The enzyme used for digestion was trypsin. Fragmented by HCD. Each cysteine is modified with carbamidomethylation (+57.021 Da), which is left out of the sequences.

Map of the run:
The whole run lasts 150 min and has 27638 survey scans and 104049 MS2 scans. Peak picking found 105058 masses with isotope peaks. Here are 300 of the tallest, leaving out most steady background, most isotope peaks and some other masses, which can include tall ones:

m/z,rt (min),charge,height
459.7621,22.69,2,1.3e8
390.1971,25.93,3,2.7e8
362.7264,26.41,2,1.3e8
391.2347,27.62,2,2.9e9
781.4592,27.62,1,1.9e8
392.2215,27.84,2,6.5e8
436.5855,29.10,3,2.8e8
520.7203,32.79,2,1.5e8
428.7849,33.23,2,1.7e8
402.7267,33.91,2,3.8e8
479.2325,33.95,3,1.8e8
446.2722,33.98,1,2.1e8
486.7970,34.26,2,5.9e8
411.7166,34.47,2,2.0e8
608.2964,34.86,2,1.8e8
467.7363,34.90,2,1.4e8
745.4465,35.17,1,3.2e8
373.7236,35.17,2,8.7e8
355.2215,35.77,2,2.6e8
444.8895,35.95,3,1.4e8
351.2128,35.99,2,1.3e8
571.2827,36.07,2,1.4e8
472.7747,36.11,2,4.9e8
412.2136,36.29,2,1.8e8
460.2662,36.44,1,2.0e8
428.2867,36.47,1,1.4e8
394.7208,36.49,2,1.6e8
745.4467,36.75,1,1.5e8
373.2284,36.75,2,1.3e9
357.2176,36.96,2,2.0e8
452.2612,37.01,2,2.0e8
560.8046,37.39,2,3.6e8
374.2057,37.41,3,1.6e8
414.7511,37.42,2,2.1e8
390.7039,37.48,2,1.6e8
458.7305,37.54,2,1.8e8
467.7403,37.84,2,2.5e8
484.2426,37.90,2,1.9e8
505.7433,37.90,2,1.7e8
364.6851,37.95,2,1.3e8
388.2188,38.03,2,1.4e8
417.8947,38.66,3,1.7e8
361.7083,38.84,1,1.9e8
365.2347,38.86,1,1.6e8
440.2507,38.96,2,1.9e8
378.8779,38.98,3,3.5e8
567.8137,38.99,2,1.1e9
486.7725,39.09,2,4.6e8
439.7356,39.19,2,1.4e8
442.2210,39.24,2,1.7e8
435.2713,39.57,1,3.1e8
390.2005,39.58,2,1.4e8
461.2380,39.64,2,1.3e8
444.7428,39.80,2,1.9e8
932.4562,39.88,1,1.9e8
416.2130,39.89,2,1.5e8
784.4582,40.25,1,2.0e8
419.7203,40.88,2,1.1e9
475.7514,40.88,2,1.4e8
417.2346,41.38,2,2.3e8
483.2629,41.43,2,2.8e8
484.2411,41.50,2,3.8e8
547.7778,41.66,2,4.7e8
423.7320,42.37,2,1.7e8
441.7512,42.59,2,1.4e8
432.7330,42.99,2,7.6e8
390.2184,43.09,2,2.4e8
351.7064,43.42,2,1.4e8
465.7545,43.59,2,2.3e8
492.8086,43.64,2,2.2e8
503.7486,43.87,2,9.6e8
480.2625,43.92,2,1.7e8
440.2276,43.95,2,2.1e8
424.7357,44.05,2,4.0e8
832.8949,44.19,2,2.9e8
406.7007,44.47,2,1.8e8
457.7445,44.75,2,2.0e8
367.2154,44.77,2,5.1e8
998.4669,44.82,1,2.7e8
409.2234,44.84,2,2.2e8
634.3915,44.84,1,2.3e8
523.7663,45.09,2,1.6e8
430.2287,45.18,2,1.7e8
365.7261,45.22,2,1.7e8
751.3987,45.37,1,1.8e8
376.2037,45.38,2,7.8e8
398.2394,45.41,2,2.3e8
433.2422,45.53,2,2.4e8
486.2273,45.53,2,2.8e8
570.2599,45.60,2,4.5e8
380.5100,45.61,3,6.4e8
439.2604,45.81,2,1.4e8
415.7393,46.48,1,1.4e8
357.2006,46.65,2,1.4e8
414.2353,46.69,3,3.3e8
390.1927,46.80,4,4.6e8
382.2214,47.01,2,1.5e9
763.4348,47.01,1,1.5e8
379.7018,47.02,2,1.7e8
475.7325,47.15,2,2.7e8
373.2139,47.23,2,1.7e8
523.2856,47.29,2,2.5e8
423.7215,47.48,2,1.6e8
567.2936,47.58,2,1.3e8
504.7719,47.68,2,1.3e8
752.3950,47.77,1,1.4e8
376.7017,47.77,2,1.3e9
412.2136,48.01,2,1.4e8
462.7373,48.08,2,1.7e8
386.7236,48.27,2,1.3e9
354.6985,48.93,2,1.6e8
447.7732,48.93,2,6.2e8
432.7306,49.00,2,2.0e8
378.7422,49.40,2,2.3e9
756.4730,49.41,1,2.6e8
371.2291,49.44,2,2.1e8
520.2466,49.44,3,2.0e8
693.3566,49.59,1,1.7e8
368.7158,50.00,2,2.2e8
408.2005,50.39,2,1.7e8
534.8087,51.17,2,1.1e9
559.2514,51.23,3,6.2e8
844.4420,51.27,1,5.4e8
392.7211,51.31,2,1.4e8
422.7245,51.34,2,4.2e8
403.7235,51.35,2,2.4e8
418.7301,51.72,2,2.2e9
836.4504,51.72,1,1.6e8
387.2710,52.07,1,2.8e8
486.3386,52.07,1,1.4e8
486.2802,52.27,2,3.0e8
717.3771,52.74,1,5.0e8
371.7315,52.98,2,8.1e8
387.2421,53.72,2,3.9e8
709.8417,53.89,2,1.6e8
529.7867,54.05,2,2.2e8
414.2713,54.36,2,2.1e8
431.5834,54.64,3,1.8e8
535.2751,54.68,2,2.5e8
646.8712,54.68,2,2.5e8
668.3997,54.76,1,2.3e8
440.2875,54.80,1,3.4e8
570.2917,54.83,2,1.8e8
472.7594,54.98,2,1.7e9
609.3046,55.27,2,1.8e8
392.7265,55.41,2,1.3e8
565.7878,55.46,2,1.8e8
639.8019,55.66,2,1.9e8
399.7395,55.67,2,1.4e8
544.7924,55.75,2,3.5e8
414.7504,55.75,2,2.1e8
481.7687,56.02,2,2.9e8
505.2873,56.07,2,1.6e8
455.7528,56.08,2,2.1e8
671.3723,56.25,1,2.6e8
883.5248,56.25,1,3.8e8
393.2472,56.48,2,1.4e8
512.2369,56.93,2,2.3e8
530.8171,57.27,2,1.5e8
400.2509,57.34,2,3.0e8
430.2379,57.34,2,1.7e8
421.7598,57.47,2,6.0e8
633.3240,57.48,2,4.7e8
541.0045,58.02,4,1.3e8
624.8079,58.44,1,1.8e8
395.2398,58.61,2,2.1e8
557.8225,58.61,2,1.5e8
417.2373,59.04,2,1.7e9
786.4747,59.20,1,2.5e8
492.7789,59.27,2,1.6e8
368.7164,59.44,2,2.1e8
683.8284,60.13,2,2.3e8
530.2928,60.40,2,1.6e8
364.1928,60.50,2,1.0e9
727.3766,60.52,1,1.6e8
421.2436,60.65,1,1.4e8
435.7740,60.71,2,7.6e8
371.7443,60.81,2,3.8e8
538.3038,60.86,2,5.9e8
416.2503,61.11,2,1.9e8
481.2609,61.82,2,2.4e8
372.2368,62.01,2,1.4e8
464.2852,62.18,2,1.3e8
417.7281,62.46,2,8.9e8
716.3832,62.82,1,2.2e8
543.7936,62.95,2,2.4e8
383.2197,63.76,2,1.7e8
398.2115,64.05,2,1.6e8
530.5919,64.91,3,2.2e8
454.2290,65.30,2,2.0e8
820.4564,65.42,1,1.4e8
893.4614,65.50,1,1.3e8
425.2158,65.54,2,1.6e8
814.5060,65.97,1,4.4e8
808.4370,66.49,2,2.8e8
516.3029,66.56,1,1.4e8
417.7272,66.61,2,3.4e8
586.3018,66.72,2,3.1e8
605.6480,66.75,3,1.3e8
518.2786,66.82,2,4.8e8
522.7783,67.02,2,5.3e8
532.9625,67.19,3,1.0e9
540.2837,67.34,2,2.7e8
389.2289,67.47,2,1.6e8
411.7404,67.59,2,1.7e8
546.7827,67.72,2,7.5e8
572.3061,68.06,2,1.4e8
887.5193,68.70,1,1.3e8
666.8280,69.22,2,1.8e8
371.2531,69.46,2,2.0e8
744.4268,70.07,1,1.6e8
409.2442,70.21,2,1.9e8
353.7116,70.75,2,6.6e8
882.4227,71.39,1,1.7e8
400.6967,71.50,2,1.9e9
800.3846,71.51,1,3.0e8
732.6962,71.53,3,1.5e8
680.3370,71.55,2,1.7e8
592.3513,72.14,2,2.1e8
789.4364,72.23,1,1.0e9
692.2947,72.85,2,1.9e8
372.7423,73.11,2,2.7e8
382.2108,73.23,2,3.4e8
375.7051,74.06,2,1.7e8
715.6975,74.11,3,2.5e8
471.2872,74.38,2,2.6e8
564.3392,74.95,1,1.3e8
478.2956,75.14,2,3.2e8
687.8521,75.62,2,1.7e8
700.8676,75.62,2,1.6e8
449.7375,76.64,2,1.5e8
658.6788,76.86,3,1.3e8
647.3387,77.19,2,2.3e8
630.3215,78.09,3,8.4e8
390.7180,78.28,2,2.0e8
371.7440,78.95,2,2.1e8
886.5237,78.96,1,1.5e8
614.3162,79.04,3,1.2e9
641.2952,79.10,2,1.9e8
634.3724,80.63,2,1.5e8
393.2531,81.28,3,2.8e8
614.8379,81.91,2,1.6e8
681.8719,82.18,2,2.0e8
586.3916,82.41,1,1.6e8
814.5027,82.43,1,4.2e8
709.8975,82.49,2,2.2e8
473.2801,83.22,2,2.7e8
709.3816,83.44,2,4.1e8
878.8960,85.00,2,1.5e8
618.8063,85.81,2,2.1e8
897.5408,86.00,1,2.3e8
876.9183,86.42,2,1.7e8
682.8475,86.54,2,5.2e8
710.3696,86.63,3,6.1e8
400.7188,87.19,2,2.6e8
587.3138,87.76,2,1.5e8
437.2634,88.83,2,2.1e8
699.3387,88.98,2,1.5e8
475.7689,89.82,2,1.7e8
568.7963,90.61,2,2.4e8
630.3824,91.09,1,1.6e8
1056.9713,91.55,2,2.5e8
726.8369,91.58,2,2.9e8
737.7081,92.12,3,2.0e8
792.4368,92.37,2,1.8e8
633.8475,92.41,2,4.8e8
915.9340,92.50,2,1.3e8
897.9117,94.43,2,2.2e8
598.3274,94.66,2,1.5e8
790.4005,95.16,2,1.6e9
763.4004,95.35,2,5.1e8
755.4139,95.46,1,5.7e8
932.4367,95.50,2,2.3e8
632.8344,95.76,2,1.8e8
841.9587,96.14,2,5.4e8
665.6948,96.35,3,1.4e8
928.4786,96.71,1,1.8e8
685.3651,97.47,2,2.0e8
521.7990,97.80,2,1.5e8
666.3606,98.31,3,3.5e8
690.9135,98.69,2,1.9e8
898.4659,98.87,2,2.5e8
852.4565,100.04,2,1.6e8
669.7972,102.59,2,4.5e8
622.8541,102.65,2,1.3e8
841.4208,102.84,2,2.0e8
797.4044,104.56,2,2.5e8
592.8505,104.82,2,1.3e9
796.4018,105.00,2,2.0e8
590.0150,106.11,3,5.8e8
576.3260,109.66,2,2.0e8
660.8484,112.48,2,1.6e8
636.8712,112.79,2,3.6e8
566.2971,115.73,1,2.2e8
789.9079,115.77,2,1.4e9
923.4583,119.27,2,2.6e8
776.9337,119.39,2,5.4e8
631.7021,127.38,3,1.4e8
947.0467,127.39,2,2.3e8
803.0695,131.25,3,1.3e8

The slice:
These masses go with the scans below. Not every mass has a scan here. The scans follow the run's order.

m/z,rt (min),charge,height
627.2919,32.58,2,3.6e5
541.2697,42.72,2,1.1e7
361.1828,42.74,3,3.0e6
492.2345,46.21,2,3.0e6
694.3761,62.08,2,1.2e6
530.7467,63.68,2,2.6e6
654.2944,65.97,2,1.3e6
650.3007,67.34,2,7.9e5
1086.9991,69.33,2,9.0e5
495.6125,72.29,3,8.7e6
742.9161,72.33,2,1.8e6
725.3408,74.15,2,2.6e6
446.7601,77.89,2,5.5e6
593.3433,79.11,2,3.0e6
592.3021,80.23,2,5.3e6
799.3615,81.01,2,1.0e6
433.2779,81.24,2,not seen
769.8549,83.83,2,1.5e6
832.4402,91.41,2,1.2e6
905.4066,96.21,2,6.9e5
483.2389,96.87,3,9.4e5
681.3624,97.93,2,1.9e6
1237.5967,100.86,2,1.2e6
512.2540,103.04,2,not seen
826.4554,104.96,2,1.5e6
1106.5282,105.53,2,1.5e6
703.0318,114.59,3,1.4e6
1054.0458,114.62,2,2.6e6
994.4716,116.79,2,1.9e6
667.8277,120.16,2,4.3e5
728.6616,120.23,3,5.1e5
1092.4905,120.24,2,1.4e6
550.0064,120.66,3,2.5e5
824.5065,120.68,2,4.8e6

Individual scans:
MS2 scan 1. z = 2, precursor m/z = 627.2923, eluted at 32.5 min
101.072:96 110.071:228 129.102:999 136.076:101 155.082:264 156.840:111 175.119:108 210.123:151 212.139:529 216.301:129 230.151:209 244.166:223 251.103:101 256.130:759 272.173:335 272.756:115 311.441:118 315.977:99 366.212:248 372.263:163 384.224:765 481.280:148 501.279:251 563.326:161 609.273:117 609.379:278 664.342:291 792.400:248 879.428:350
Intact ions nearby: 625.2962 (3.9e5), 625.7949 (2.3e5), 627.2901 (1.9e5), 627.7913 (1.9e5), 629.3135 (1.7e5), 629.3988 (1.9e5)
Fragment assignments: {"879.428": "y7+", "272.173": "y2+", "664.342": "y5+", "501.279": "y4+", "792.400": "y6+", "175.119": "y1+", "136.076": "immonium Y", "101.072": "immonium Q"}
Hits: {"EGSTSQYTQPR": "firm"}

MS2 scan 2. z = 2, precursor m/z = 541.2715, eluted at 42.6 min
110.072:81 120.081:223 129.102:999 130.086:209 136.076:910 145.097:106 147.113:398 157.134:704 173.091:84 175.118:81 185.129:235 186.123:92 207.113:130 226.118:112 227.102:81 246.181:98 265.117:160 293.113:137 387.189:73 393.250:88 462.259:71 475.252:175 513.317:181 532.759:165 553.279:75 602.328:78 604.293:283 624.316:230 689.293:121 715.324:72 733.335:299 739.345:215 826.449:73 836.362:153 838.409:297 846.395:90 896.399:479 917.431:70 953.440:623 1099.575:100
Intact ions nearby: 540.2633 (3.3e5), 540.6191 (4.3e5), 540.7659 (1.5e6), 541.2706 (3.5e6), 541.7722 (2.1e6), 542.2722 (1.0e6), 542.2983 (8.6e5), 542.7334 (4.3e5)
Fragment assignments: {"129.102": "y1-H2O+", "953.440": "y8+", "147.113": "y1+", "838.409": "y7+", "624.316": "y5+", "120.081": "immonium F", "739.345": "y6+", "130.086": "y1-NH3+", "532.759": "p-NH3++", "836.362": "b7+", "689.293": "b6+", "226.118": "b2-H2O+", "246.181": "y2+", "393.250": "y3+", "227.102": "b2-NH3+", "553.279": "y4+"}
Hits: {"KDVDACFVK": "firm"}

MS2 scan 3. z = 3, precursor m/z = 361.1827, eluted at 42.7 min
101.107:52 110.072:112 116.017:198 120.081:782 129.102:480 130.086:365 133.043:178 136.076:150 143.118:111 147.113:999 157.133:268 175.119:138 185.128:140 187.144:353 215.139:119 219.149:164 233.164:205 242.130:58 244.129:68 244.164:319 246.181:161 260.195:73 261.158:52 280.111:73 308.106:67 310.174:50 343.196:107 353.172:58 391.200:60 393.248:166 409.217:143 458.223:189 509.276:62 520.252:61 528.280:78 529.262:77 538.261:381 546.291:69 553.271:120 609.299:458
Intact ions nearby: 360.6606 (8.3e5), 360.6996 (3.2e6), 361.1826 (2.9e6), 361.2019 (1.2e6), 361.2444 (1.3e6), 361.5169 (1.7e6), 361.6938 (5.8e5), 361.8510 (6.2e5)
The same neutral mass as scan 2, in a different charge state and at about the same time. Recurring here: that scan's y1+, y2+ and y3+.
Fragment assignments: {"147.113": "y1+", "120.081": "immonium F", "129.102": "y1-H2O+", "130.086": "y1-NH3+", "458.223": "b4+", "133.043": "immonium C(cam)", "393.248": "y3+", "246.181": "y2+", "343.196": "b3+", "529.262": "b5+", "244.129": "b2+", "101.107": "a1+"}
Hits: {"KDVDACFVK": "firm"}

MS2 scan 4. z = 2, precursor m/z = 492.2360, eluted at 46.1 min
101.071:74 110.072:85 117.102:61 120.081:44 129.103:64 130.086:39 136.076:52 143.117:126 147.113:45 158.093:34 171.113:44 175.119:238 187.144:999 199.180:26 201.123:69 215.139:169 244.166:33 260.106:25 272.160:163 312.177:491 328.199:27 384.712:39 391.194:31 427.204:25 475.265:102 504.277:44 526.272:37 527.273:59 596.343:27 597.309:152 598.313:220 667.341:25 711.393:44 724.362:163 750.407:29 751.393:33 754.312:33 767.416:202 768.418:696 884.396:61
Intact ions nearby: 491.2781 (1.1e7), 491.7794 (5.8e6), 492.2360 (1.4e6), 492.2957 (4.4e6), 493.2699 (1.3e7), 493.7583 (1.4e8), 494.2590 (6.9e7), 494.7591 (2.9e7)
Fragment assignments: {"175.119": "y1+", "724.362": "y6+", "884.396": "y7+", "136.076": "immonium Y", "504.277": "y4+", "158.093": "y1-NH3+", "391.194": "y3+", "667.341": "y5+", "260.106": "b2+"}
Hits: {"VCGYITDR": "good"}

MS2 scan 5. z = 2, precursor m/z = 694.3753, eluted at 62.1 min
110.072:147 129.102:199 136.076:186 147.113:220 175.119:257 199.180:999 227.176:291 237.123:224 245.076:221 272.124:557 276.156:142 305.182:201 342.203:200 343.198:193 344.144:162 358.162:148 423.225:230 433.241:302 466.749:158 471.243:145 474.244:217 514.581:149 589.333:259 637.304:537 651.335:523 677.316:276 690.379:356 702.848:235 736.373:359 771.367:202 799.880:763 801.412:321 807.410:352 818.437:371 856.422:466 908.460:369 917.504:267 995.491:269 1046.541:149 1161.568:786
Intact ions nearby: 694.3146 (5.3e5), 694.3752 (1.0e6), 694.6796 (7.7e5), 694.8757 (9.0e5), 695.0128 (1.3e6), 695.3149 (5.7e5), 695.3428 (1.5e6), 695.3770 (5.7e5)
Fragment assignments: {"199.180": "a2+", "1161.568": "y12+", "818.437": "y9+", "690.379": "y8+", "801.412": "y9-NH3+", "433.241": "y5+", "227.176": "b2+", "917.504": "y10+", "589.333": "y7+", "245.076": "internal DE", "147.113": "y1+", "305.182": "y3+", "342.203": "b3+", "129.102": "y1-H2O+", "344.144": "internal DEV", "1046.541": "y11+", "358.162": "internal IDE", "471.243": "b4+"}
Hits: {"IIDEVQTGVGATGK": "firm"}

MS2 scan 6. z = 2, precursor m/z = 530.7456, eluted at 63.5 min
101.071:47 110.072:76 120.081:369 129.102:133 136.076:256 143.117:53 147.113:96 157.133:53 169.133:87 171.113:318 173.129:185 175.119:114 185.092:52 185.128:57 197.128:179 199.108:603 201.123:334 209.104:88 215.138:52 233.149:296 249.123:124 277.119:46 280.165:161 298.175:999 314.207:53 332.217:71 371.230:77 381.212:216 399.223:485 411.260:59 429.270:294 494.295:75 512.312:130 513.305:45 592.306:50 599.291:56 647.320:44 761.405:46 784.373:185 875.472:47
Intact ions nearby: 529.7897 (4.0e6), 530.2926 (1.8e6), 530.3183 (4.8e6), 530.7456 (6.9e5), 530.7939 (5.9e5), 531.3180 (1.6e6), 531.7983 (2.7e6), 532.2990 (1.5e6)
Fragment assignments: {"120.081": "immonium F", "136.076": "immonium Y", "784.373": "y6+", "249.123": "a2+", "175.119": "y1+", "599.291": "y4+", "277.119": "b2+"}
Hits: {"FENAYNFR": "good"}

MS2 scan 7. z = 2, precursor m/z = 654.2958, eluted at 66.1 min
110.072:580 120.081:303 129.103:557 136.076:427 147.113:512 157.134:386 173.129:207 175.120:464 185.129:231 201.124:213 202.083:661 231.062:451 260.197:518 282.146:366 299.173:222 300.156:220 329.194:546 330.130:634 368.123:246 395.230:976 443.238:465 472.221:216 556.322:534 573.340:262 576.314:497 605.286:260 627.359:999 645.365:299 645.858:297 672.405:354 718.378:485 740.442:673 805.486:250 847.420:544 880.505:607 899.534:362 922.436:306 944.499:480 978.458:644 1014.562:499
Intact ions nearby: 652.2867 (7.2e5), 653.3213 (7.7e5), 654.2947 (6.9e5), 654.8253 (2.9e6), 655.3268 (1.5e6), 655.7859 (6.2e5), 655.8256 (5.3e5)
Fragment assignments: {"978.458": "y8+", "330.130": "b3+", "129.103": "y1-H2O+", "847.420": "y7+", "147.113": "y1+", "718.378": "y6+", "231.062": "b2+", "605.286": "y5+"}
Hits: {"DDVMELENTNK": "firm"}

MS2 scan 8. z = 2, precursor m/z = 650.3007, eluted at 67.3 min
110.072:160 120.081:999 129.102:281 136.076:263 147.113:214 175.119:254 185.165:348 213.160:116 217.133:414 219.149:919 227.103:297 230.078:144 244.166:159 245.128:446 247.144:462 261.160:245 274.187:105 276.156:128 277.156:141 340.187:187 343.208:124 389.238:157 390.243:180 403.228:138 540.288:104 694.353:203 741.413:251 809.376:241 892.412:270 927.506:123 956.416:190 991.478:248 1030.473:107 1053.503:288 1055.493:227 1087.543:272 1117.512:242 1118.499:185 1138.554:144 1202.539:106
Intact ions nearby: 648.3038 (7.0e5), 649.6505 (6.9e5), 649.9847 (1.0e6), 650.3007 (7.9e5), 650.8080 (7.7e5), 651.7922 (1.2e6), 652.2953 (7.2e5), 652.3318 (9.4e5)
Fragment assignments: {"120.081": "immonium F", "245.128": "b2+", "217.133": "a2+", "892.412": "y8-CH4SO+", "136.076": "immonium Y", "175.119": "y1+", "991.478": "y9-CH4SO+", "809.376": "y7+", "1055.493": "y9+", "694.353": "y6+", "956.416": "y8+", "1138.554": "y10-CH4SO+", "343.208": "y3+", "1202.539": "y10+"}
Hits: {"PFVM(ox)DTSYPAR": "good"}

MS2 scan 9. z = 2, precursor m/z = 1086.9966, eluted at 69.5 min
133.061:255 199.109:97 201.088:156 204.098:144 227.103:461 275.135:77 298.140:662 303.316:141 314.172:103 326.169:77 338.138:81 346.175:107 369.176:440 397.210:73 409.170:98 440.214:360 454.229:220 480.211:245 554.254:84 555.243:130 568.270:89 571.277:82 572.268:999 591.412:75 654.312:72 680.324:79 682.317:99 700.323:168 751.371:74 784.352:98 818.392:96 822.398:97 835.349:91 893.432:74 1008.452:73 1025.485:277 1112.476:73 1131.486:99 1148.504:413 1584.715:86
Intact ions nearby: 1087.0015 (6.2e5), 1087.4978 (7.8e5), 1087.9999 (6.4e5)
Fragment assignments: {"572.268": "y6+", "298.140": "internal PEA", "227.103": "internal EP", "369.176": "internal PEAA", "1148.504": "b11+", "440.214": "internal PEAAA", "1025.485": "y10+", "133.061": "y1+", "454.229": "internal PEVQ", "700.323": "y7+", "201.088": "b2+", "204.098": "y2+", "555.243": "y6-NH3+", "346.175": "y4+", "314.172": "b3+", "682.317": "y7-H2O+", "1131.486": "b11-NH3+", "199.109": "internal EP-CO", "818.392": "b8+", "1584.715": "y15+", "554.254": "y6-H2O+", "571.277": "b6-H2O+", "680.324": "internal PEVQPE", "326.169": "internal PEV", "275.135": "y3+", "1008.452": "y10-NH3+"}
Hits: {"AEISSTTQSNEPEVQPEAAAN": "firm"}

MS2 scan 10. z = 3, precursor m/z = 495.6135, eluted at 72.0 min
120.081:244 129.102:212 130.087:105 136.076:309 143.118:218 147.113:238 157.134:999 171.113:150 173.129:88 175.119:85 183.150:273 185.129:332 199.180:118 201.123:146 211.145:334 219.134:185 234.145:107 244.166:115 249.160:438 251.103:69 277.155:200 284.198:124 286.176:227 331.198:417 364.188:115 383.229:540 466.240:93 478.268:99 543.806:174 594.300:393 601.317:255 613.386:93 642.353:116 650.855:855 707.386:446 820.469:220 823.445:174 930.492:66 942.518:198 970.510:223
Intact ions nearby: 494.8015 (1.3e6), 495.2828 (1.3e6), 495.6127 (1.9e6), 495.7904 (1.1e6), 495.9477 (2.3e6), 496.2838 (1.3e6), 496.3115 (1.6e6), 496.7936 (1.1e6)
Fragment assignments: {"157.134": "a2+", "650.855": "y12++", "331.198": "y3+", "185.129": "b2+", "601.317": "y11++", "120.081": "immonium F", "147.113": "y1+", "143.118": "internal LG-CO", "129.102": "y1-H2O+", "543.806": "y10++", "171.113": "internal LG", "284.198": "b3+", "234.145": "y2+", "130.087": "y1-NH3+", "478.268": "y4+"}
Hits: {"ALVDRPALGNFPSK": "firm"}

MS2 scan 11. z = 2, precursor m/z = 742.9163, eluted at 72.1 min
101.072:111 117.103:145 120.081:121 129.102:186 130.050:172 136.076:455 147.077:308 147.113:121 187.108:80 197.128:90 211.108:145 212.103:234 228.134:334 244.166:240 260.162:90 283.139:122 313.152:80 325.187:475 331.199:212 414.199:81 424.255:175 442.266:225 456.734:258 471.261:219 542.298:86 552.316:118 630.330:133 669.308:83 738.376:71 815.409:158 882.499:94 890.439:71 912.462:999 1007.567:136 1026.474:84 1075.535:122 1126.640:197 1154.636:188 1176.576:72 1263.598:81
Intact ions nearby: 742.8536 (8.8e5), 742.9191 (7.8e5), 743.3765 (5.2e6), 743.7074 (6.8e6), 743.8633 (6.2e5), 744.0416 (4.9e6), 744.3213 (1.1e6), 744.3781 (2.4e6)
Fragment assignments: {"331.199": "y3+", "1126.640": "a11+", "1154.636": "b11+", "129.102": "y1-H2O+", "1007.567": "b10+", "147.113": "y1+", "120.081": "immonium F"}
Hits: {"ALVDRPALGNFPSK": "tentative"}

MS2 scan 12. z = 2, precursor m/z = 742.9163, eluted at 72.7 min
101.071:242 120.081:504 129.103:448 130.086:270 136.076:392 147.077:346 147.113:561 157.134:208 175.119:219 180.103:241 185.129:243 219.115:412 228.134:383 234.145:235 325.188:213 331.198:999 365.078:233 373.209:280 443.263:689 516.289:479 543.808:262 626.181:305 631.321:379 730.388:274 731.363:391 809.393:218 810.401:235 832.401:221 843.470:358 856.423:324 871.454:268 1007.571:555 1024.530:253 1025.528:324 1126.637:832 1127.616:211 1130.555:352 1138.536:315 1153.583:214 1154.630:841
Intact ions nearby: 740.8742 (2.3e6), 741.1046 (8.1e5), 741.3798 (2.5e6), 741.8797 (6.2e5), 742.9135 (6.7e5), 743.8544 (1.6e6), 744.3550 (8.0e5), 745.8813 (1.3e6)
Same neutral mass as scan 10, at another charge. Recurring here: scan 10's b2+, y1+, y2+, y3+ and y10++.
Fragment assignments: {"331.198": "y3+", "1154.630": "b11+", "1126.637": "a11+", "147.113": "y1+", "1007.571": "b10+", "120.081": "immonium F", "129.103": "y1-H2O+", "631.321": "y6-H2O+", "130.086": "y1-NH3+", "543.808": "y10++", "185.129": "b2+", "234.145": "y2+", "157.134": "a2+"}
Hits: {"ALVDRPALGNFPSK": "good"}

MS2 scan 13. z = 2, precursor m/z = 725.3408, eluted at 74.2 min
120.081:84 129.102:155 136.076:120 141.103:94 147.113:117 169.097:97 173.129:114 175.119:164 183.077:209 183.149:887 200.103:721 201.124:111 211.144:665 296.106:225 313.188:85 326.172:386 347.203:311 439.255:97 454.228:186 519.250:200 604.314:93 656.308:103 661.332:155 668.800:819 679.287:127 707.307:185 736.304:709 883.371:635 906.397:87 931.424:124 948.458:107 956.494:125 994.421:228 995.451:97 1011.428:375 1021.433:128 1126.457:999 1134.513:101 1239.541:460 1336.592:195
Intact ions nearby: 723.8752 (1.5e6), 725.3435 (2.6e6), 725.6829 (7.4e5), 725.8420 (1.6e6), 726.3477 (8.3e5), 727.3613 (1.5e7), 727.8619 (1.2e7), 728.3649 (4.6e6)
Fragment assignments: {"1126.457": "y10+", "183.149": "a2+", "668.800": "y12++", "736.304": "y7+", "211.144": "b2+", "883.371": "y8+", "1239.541": "y11+", "326.172": "internal PID", "1011.428": "y9+", "347.203": "y3+", "519.250": "y5+", "1336.592": "y12+", "454.228": "internal PIDQ", "175.119": "y1+", "679.287": "y6+", "931.424": "b8+", "439.255": "b4+", "120.081": "immonium F"}
Hits: {"IPIDQFGCGDTAR": "firm"}

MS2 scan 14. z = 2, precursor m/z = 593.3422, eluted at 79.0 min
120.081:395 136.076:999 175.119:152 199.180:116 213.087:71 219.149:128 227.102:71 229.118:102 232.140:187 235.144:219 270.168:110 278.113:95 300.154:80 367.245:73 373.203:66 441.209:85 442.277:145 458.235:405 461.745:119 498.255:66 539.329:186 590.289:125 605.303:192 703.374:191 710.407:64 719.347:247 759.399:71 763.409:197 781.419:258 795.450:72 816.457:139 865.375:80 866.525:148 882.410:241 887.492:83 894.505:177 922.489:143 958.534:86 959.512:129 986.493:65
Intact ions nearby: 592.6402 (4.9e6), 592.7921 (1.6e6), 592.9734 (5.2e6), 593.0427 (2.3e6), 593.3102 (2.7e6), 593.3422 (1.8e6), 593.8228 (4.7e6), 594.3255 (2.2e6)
Fragment assignments: {"959.512": "y9+", "199.180": "a2+", "759.399": "y7+"}
Hits: {"LLSILQQEGGK": "tentative"}

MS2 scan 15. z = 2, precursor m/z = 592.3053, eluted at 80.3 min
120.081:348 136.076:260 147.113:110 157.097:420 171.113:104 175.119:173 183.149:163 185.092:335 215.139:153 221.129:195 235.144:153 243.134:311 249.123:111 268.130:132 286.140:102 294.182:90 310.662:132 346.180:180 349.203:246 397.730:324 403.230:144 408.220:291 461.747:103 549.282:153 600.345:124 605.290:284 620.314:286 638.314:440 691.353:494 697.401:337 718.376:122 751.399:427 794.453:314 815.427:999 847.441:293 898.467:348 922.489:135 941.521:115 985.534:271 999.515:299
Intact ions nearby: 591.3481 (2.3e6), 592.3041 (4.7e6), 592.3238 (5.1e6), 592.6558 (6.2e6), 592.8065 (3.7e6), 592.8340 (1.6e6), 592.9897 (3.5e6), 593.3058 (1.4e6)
Fragment assignments: {"638.314": "y5+", "751.399": "y6+", "157.097": "a2+", "120.081": "immonium F", "898.467": "y7+", "185.092": "b2+", "999.515": "y8+", "408.220": "y3+", "268.130": "b3-H2O+", "147.113": "y1+", "286.140": "b3+", "294.182": "y2+"}
Hits: {"SPTFITENFK": "firm"}

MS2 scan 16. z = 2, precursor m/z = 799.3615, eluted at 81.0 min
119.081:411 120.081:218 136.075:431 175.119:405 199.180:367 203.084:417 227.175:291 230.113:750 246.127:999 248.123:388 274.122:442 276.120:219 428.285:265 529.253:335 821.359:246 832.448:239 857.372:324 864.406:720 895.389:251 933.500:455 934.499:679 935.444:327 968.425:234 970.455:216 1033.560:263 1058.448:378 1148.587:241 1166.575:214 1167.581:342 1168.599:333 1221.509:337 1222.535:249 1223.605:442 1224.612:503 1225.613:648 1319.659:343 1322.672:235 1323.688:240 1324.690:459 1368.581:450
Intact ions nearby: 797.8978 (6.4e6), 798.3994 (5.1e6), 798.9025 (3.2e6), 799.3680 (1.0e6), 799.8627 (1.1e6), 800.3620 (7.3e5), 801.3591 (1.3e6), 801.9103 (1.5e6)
Fragment assignments: {"136.075": "immonium Y", "175.119": "y1+", "199.180": "a2+", "529.253": "y4+", "227.175": "b2+", "821.359": "y6+", "968.425": "y7+", "120.081": "immonium F"}
Hits: {"LINCEFYEPCPR": "good"}

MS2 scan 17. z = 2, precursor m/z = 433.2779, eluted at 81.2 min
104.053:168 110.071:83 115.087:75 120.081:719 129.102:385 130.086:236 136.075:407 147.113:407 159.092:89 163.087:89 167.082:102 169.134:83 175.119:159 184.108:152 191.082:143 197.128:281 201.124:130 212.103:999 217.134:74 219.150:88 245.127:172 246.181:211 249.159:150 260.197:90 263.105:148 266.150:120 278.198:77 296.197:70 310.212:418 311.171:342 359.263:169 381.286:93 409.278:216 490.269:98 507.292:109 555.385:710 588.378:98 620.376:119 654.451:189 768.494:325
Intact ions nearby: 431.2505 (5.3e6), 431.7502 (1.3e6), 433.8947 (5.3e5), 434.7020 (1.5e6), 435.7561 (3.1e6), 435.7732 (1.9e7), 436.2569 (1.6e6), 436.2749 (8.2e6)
Fragment assignments: {"212.103": "b2+", "555.385": "y5+", "310.212": "internal PVI", "147.113": "y1+", "129.102": "y1-H2O+", "311.171": "b3+", "768.494": "y7+", "197.128": "internal VP", "130.086": "y1-NH3+", "409.278": "internal VPVI", "246.181": "y2+", "654.451": "y6+", "359.263": "y3+", "184.108": "a2+", "620.376": "b6+", "507.292": "b5+", "490.269": "b5-NH3+", "169.134": "internal VP-CO", "278.198": "y5++", "296.197": "internal VPV"}
Hits: {"PNVPVIVK": "firm"}

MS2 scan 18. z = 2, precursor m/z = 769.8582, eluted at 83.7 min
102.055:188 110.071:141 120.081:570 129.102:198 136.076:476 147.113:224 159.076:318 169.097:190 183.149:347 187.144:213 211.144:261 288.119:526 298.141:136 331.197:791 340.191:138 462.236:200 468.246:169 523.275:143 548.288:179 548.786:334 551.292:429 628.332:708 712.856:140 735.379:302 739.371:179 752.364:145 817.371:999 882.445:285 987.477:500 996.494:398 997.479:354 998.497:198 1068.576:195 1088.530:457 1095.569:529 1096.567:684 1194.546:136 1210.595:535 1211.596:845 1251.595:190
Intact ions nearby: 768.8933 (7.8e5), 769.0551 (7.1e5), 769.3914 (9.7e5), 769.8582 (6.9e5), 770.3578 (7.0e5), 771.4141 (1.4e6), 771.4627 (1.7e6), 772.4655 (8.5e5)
Fragment assignments: {"817.371": "y6+", "288.119": "b3+", "987.477": "y8+", "136.076": "immonium Y", "1088.530": "y9+", "159.076": "b2+", "147.113": "y1+", "462.236": "y3+", "129.102": "y1-H2O+", "1251.595": "y10+", "102.055": "immonium E"}
Hits: {"TGEYTGLPEEWEK": "firm"}

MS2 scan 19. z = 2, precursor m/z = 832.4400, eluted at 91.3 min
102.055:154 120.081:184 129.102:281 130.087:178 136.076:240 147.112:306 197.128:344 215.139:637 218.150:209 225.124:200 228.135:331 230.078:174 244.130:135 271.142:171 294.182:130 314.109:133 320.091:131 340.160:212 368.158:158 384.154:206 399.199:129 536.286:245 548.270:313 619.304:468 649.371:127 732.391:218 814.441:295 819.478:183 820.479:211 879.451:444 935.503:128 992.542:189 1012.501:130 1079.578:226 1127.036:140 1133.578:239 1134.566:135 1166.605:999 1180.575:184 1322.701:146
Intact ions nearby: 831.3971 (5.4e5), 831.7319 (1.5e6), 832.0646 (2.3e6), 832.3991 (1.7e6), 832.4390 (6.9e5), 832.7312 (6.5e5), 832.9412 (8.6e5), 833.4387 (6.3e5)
Fragment assignments: {"1166.605": "y11+", "619.304": "y6+", "879.451": "y8+", "228.135": "b2+", "548.270": "y5+", "147.112": "y1+", "129.102": "y1-H2O+", "1079.578": "y10+", "732.391": "y7+", "218.150": "y2+", "992.542": "y9+", "120.081": "immonium F", "130.087": "y1-NH3+", "271.142": "internal NGV", "1322.701": "y13+", "244.130": "internal GVS", "399.199": "b4+"}
Hits: {"LNNGVSSLFIASQDAK": "firm"}

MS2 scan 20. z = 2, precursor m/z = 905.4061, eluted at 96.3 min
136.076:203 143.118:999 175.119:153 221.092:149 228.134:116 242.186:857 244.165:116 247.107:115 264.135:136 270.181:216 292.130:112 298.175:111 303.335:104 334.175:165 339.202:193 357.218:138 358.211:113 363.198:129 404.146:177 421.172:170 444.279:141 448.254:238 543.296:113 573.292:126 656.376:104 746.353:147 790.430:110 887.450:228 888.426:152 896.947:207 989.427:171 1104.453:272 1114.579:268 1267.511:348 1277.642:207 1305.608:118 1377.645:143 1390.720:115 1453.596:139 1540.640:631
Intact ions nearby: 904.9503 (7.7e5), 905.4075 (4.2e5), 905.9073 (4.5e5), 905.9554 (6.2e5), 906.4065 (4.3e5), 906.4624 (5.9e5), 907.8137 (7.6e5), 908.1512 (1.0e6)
Fragment assignments: {"242.186": "a2+", "1540.640": "y12+", "1267.511": "y10+", "1104.453": "y9+", "270.181": "b2+", "136.076": "immonium Y", "339.202": "b3-H2O+", "989.427": "y8+", "175.119": "y1+", "221.092": "internal YG", "746.353": "y6+", "1453.596": "y11+", "357.218": "b3+", "363.198": "y3+", "543.296": "b4+"}
Hits: {"(carb)-LISWYDNEYGYSTR": "fair"}

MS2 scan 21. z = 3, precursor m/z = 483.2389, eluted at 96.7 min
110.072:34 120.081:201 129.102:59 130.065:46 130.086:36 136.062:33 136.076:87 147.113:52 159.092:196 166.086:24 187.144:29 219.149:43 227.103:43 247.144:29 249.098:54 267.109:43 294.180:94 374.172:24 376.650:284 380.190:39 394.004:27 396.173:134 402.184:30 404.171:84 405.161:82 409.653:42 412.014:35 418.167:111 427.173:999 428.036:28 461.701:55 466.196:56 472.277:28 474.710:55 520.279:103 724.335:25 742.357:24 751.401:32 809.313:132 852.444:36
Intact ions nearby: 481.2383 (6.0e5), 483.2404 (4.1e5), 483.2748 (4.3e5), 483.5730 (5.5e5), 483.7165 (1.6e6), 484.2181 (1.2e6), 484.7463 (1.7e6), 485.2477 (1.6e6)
Fragment assignments: {"120.081": "immonium F", "159.092": "immonium W", "520.279": "y4+", "294.180": "y2+", "129.102": "y1-H2O+", "249.098": "b2-H2O+", "147.113": "y1+", "267.109": "b2+", "380.190": "b3+", "130.086": "y1-NH3+", "110.072": "immonium H", "402.184": "y6-NH3++", "724.335": "b6-H2O+", "374.172": "internal PEF", "742.357": "b6+"}
Hits: {"EHLTFNWPEFK": "firm"}

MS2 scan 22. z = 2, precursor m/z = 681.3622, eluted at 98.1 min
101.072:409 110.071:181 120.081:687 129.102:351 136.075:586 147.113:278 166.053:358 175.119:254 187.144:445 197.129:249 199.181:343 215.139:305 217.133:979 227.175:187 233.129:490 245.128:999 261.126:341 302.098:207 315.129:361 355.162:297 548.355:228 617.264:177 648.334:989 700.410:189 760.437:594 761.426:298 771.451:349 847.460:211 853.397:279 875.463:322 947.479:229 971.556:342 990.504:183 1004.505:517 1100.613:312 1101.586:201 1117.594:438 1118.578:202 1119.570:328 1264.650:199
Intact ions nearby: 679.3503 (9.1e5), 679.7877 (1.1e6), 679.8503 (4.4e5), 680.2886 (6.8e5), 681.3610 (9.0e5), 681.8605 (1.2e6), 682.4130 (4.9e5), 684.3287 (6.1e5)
Fragment assignments: {"245.128": "b2+", "648.334": "y5+", "217.133": "a2+", "120.081": "immonium F", "1004.505": "y8+", "1117.594": "y9+", "101.072": "immonium Q", "129.102": "y1-H2O+", "875.463": "y7+", "761.426": "y6+", "355.162": "internal PQE", "147.113": "y1+", "1264.650": "y10+"}
Hits: {"PFIENLPQEFK": "firm"}

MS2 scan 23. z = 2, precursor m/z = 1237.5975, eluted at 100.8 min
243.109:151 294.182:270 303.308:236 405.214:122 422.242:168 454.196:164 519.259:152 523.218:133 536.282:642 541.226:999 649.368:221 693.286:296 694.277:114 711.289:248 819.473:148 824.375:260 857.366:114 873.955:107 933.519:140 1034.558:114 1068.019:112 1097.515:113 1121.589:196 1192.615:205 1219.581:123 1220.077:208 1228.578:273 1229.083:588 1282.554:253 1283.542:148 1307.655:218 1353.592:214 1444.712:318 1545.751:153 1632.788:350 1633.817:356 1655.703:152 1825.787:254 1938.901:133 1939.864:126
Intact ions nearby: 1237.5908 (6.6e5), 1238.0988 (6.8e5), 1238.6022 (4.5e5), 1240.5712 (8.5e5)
Fragment assignments: no assignments
Hits: no peptide assigned

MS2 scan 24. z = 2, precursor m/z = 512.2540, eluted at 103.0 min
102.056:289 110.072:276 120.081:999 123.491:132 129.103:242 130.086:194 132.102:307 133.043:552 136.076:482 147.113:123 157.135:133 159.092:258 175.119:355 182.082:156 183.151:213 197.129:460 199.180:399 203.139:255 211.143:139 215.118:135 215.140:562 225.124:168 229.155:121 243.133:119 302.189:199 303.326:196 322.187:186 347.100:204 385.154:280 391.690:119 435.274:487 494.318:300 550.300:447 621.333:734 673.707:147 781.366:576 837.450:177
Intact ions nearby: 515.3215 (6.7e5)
Fragment assignments: {"120.081": "immonium F", "621.333": "y5+", "781.366": "y6+", "215.140": "a2+", "133.043": "immonium C(cam)", "435.274": "y3+", "550.300": "y4+", "175.119": "y1+", "102.056": "a1+", "385.154": "b3-H2O+", "347.100": "internal CAD", "322.187": "y2+", "225.124": "b2-H2O+", "243.133": "b2+"}
Hits: {"ELCADLFR": "good"}

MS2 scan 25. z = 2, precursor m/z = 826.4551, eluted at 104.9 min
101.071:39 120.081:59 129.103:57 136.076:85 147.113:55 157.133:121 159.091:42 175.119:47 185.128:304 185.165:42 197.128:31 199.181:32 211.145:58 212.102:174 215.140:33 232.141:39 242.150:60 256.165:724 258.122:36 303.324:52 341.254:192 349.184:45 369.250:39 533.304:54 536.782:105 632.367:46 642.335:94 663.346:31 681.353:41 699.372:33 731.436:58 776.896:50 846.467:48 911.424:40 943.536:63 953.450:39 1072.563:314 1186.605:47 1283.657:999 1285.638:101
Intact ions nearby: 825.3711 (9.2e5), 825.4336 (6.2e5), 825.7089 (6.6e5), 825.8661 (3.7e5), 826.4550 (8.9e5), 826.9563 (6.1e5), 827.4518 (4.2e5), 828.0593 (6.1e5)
Fragment assignments: {"1283.657": "y12+", "256.165": "b3+", "1072.563": "y10+", "185.128": "b2+", "341.254": "a4+", "212.102": "internal PN", "157.133": "a2+", "536.782": "y10++", "642.335": "y12++", "731.436": "y7+", "211.145": "internal IP", "533.304": "y5+", "846.467": "y8+", "1186.605": "y11+", "175.119": "y1+", "632.367": "y6+", "349.184": "y3+", "369.250": "b4+"}
Hits: {"IAAIPNPEDVVAISSR": "firm"}

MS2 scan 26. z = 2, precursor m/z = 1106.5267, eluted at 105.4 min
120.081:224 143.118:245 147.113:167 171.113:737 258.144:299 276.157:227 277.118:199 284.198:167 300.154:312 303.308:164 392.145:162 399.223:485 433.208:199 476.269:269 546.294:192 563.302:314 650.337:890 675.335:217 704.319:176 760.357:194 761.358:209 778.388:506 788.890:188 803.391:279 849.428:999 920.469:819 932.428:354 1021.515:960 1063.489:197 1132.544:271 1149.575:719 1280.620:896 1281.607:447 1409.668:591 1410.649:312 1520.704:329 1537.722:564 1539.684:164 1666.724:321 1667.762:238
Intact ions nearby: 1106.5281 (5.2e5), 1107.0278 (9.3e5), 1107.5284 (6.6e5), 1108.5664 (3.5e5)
Fragment assignments: {"849.428": "y8+", "1021.515": "y10+", "1280.620": "y12+", "650.337": "y6+", "920.469": "y9+", "171.113": "b2+", "1149.575": "y11+", "1409.668": "y13+", "1537.722": "y14+", "778.388": "y7+", "399.223": "b4+", "932.428": "b8+", "1520.704": "y14-NH3+", "563.302": "y5+", "300.154": "internal ALD", "258.144": "y2-H2O+", "803.391": "b7+", "1132.544": "y11-NH3+", "476.269": "y4+", "143.118": "a2+", "276.157": "y2+", "120.081": "immonium F", "675.335": "b6+", "761.358": "y7-NH3+", "277.118": "internal FE", "1063.489": "b9+", "760.357": "y14-H2O++", "546.294": "b5+", "147.113": "y1+", "284.198": "b3+", "392.145": "internal DFE"}
Hits: {"VALDFEQEMQTAAQSSSIEK": "firm"}

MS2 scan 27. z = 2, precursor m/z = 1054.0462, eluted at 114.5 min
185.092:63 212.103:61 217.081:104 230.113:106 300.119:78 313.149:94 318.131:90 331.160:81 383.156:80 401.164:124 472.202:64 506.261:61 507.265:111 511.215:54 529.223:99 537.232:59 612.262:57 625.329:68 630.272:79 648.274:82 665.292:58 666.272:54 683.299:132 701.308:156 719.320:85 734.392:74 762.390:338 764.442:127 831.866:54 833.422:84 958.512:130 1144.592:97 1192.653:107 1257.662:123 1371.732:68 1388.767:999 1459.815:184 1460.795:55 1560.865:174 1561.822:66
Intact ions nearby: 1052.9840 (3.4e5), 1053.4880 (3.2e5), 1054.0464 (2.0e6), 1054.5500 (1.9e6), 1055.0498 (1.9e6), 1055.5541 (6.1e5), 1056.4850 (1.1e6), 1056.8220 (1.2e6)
Fragment assignments: {"1388.767": "y12+", "1459.815": "y13+", "1560.865": "y14+", "701.308": "b7-H2O+", "764.442": "y6+", "401.164": "b4-H2O+", "1192.653": "y10+", "230.113": "internal TQ", "217.081": "b2+", "529.223": "b5-H2O+", "313.149": "internal TTQ-H2O", "318.131": "b3+", "719.320": "b7+", "648.274": "b6+", "331.160": "internal TTQ", "630.272": "b6-H2O+", "300.119": "b3-H2O+", "625.329": "internal PVTNNV", "1371.732": "y12-NH3+", "212.103": "internal TQ-H2O"}
Hits: {"TDTTQTAPVTNNVHPVWLL": "good"}

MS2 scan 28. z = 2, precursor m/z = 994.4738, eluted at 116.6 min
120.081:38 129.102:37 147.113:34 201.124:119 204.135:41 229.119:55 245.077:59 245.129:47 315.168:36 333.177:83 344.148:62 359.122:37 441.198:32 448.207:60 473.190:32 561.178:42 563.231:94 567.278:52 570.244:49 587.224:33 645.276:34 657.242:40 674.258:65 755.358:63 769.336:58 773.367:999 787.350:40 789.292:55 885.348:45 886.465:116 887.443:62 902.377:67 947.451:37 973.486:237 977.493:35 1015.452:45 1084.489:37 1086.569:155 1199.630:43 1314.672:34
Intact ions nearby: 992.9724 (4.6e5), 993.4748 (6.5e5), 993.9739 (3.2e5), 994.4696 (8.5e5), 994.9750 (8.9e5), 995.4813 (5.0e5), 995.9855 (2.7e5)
Fragment assignments: {"773.367": "y7+", "973.486": "y9+", "1086.569": "y10+", "201.124": "a2+", "886.465": "y8+", "563.231": "y5+", "333.177": "y3+", "902.377": "b8+", "674.258": "b6+", "755.358": "y7-H2O+", "344.148": "b3+", "448.207": "y4+", "245.077": "internal DE", "229.119": "b2+", "789.292": "b7+", "570.244": "internal PIDDE", "1015.452": "b9+", "885.348": "b8-NH3+", "1199.630": "y11+", "204.135": "y2+", "657.242": "b6-NH3+", "1084.489": "b10-H2O+", "359.122": "internal DEN", "129.102": "y1-H2O+", "315.168": "y3-H2O+", "147.113": "y1+", "1314.672": "y12+", "587.224": "b5+", "473.190": "b4+", "441.198": "internal PIDD"}
Hits: {"DIDENSDLLSIPIDDEGK": "firm"}

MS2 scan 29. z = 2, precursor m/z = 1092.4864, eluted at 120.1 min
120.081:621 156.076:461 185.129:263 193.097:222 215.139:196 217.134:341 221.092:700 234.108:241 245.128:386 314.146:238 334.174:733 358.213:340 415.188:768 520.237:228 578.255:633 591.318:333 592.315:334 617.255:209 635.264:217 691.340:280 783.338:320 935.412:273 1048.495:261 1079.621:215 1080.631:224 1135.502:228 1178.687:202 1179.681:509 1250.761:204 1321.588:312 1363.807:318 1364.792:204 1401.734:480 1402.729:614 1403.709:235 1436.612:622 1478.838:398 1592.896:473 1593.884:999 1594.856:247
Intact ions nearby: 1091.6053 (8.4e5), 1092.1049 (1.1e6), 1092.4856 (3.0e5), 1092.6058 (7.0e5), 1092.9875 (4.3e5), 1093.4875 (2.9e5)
Fragment assignments: {"415.188": "y4+", "334.174": "b3+", "221.092": "b2+", "578.255": "y5+", "1436.612": "y13+", "156.076": "y1+", "1321.588": "y12+", "691.340": "y6+", "935.412": "y8+", "185.129": "internal LA", "1048.495": "y9+", "314.146": "y3+", "520.237": "b5+", "193.097": "a2+", "635.264": "b6+", "617.255": "b6-H2O+"}
Hits: {"GYLADDIDADSLEDIYTSAH": "firm"}

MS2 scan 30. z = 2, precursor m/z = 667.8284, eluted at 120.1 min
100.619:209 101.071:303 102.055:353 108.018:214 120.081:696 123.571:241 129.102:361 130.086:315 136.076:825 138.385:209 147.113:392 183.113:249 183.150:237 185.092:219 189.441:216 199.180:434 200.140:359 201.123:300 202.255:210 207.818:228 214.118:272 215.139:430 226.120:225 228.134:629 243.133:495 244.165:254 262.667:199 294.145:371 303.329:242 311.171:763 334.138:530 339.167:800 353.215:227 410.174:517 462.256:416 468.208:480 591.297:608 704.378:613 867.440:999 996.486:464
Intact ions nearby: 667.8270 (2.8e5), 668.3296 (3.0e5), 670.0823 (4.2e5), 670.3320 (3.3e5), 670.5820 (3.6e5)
Fragment assignments: {"867.440": "y7+", "136.076": "immonium Y", "339.167": "b3+", "311.171": "a3+", "228.134": "internal NL", "704.378": "y6+", "591.297": "y5+", "243.133": "internal LE", "468.208": "b4+", "996.486": "y8+", "215.139": "internal LE-CO", "462.256": "y4+", "147.113": "y1+", "129.102": "y1-H2O+", "200.140": "internal NL-CO", "102.055": "immonium E", "130.086": "y1-NH3+", "101.071": "immonium Q", "201.123": "internal SL", "183.113": "internal SL-H2O"}
Hits: {"(pyro)-QNLEYLEDSLK": "firm"}

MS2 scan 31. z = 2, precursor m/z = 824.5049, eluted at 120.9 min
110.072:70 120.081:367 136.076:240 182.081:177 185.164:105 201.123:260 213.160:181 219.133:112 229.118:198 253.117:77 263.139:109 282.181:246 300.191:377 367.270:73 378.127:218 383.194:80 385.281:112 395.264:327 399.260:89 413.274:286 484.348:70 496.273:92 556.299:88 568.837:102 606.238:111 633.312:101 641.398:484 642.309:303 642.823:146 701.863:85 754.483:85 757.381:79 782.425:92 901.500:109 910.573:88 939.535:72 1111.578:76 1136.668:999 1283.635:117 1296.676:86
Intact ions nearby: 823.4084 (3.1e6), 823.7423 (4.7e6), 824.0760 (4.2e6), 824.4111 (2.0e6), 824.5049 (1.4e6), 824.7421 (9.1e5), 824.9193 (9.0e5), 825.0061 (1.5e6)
Fragment assignments: {"1136.668": "y11+", "641.398": "y6+", "300.191": "b3+", "395.264": "b4-H2O+", "413.274": "b4+", "201.123": "internal SL", "282.181": "b3-H2O+", "213.160": "b2+", "385.281": "a4+", "185.164": "a2+", "568.837": "y11++", "496.273": "internal PEGVI", "399.260": "internal VSLV", "910.573": "y9+", "754.483": "y7+", "383.194": "internal VPEG"}
Hits: {"LVSLVPEGVIPVANLK": "good"}

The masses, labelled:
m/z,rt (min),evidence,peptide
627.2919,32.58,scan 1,EGSTSQYTQPR
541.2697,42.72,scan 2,KDVDACFVK
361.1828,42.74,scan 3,KDVDACFVK
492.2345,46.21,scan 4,VCGYITDR
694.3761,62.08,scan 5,IIDEVQTGVGATGK
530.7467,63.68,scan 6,FENAYNFR
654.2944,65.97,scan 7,DDVMELENTNK
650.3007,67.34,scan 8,PFVM(ox)DTSYPAR
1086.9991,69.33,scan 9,AEISSTTQSNEPEVQPEAAAN
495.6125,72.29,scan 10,ALVDRPALGNFPSK
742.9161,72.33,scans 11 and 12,ALVDRPALGNFPSK
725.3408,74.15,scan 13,IPIDQFGCGDTAR
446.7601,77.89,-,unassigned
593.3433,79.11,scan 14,LLSILQQEGGK (uncertain)
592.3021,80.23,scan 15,SPTFITENFK
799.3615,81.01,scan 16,LINCEFYEPCPR
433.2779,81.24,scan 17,PNVPVIVK
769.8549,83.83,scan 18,TGEYTGLPEEWEK
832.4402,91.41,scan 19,LNNGVSSLFIASQDAK
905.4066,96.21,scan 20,(carb)-LISWYDNEYGYSTR (uncertain)
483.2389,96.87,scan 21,EHLTFNWPEFK
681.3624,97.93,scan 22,PFIENLPQEFK
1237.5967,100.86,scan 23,unassigned
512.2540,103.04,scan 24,ELCADLFR
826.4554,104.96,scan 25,IAAIPNPEDVVAISSR
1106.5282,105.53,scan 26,VALDFEQEMQTAAQSSSIEK
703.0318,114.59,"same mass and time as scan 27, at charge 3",TDTTQTAPVTNNVHPVWLL
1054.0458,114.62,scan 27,TDTTQTAPVTNNVHPVWLL
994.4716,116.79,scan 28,DIDENSDLLSIPIDDEGK
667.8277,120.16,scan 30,(pyro)-QNLEYLEDSLK
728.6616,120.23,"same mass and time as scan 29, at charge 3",GYLADDIDADSLEDIYTSAH
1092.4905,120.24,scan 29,GYLADDIDADSLEDIYTSAH
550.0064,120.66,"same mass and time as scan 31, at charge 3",LVSLVPEGVIPVANLK
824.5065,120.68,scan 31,LVSLVPEGVIPVANLK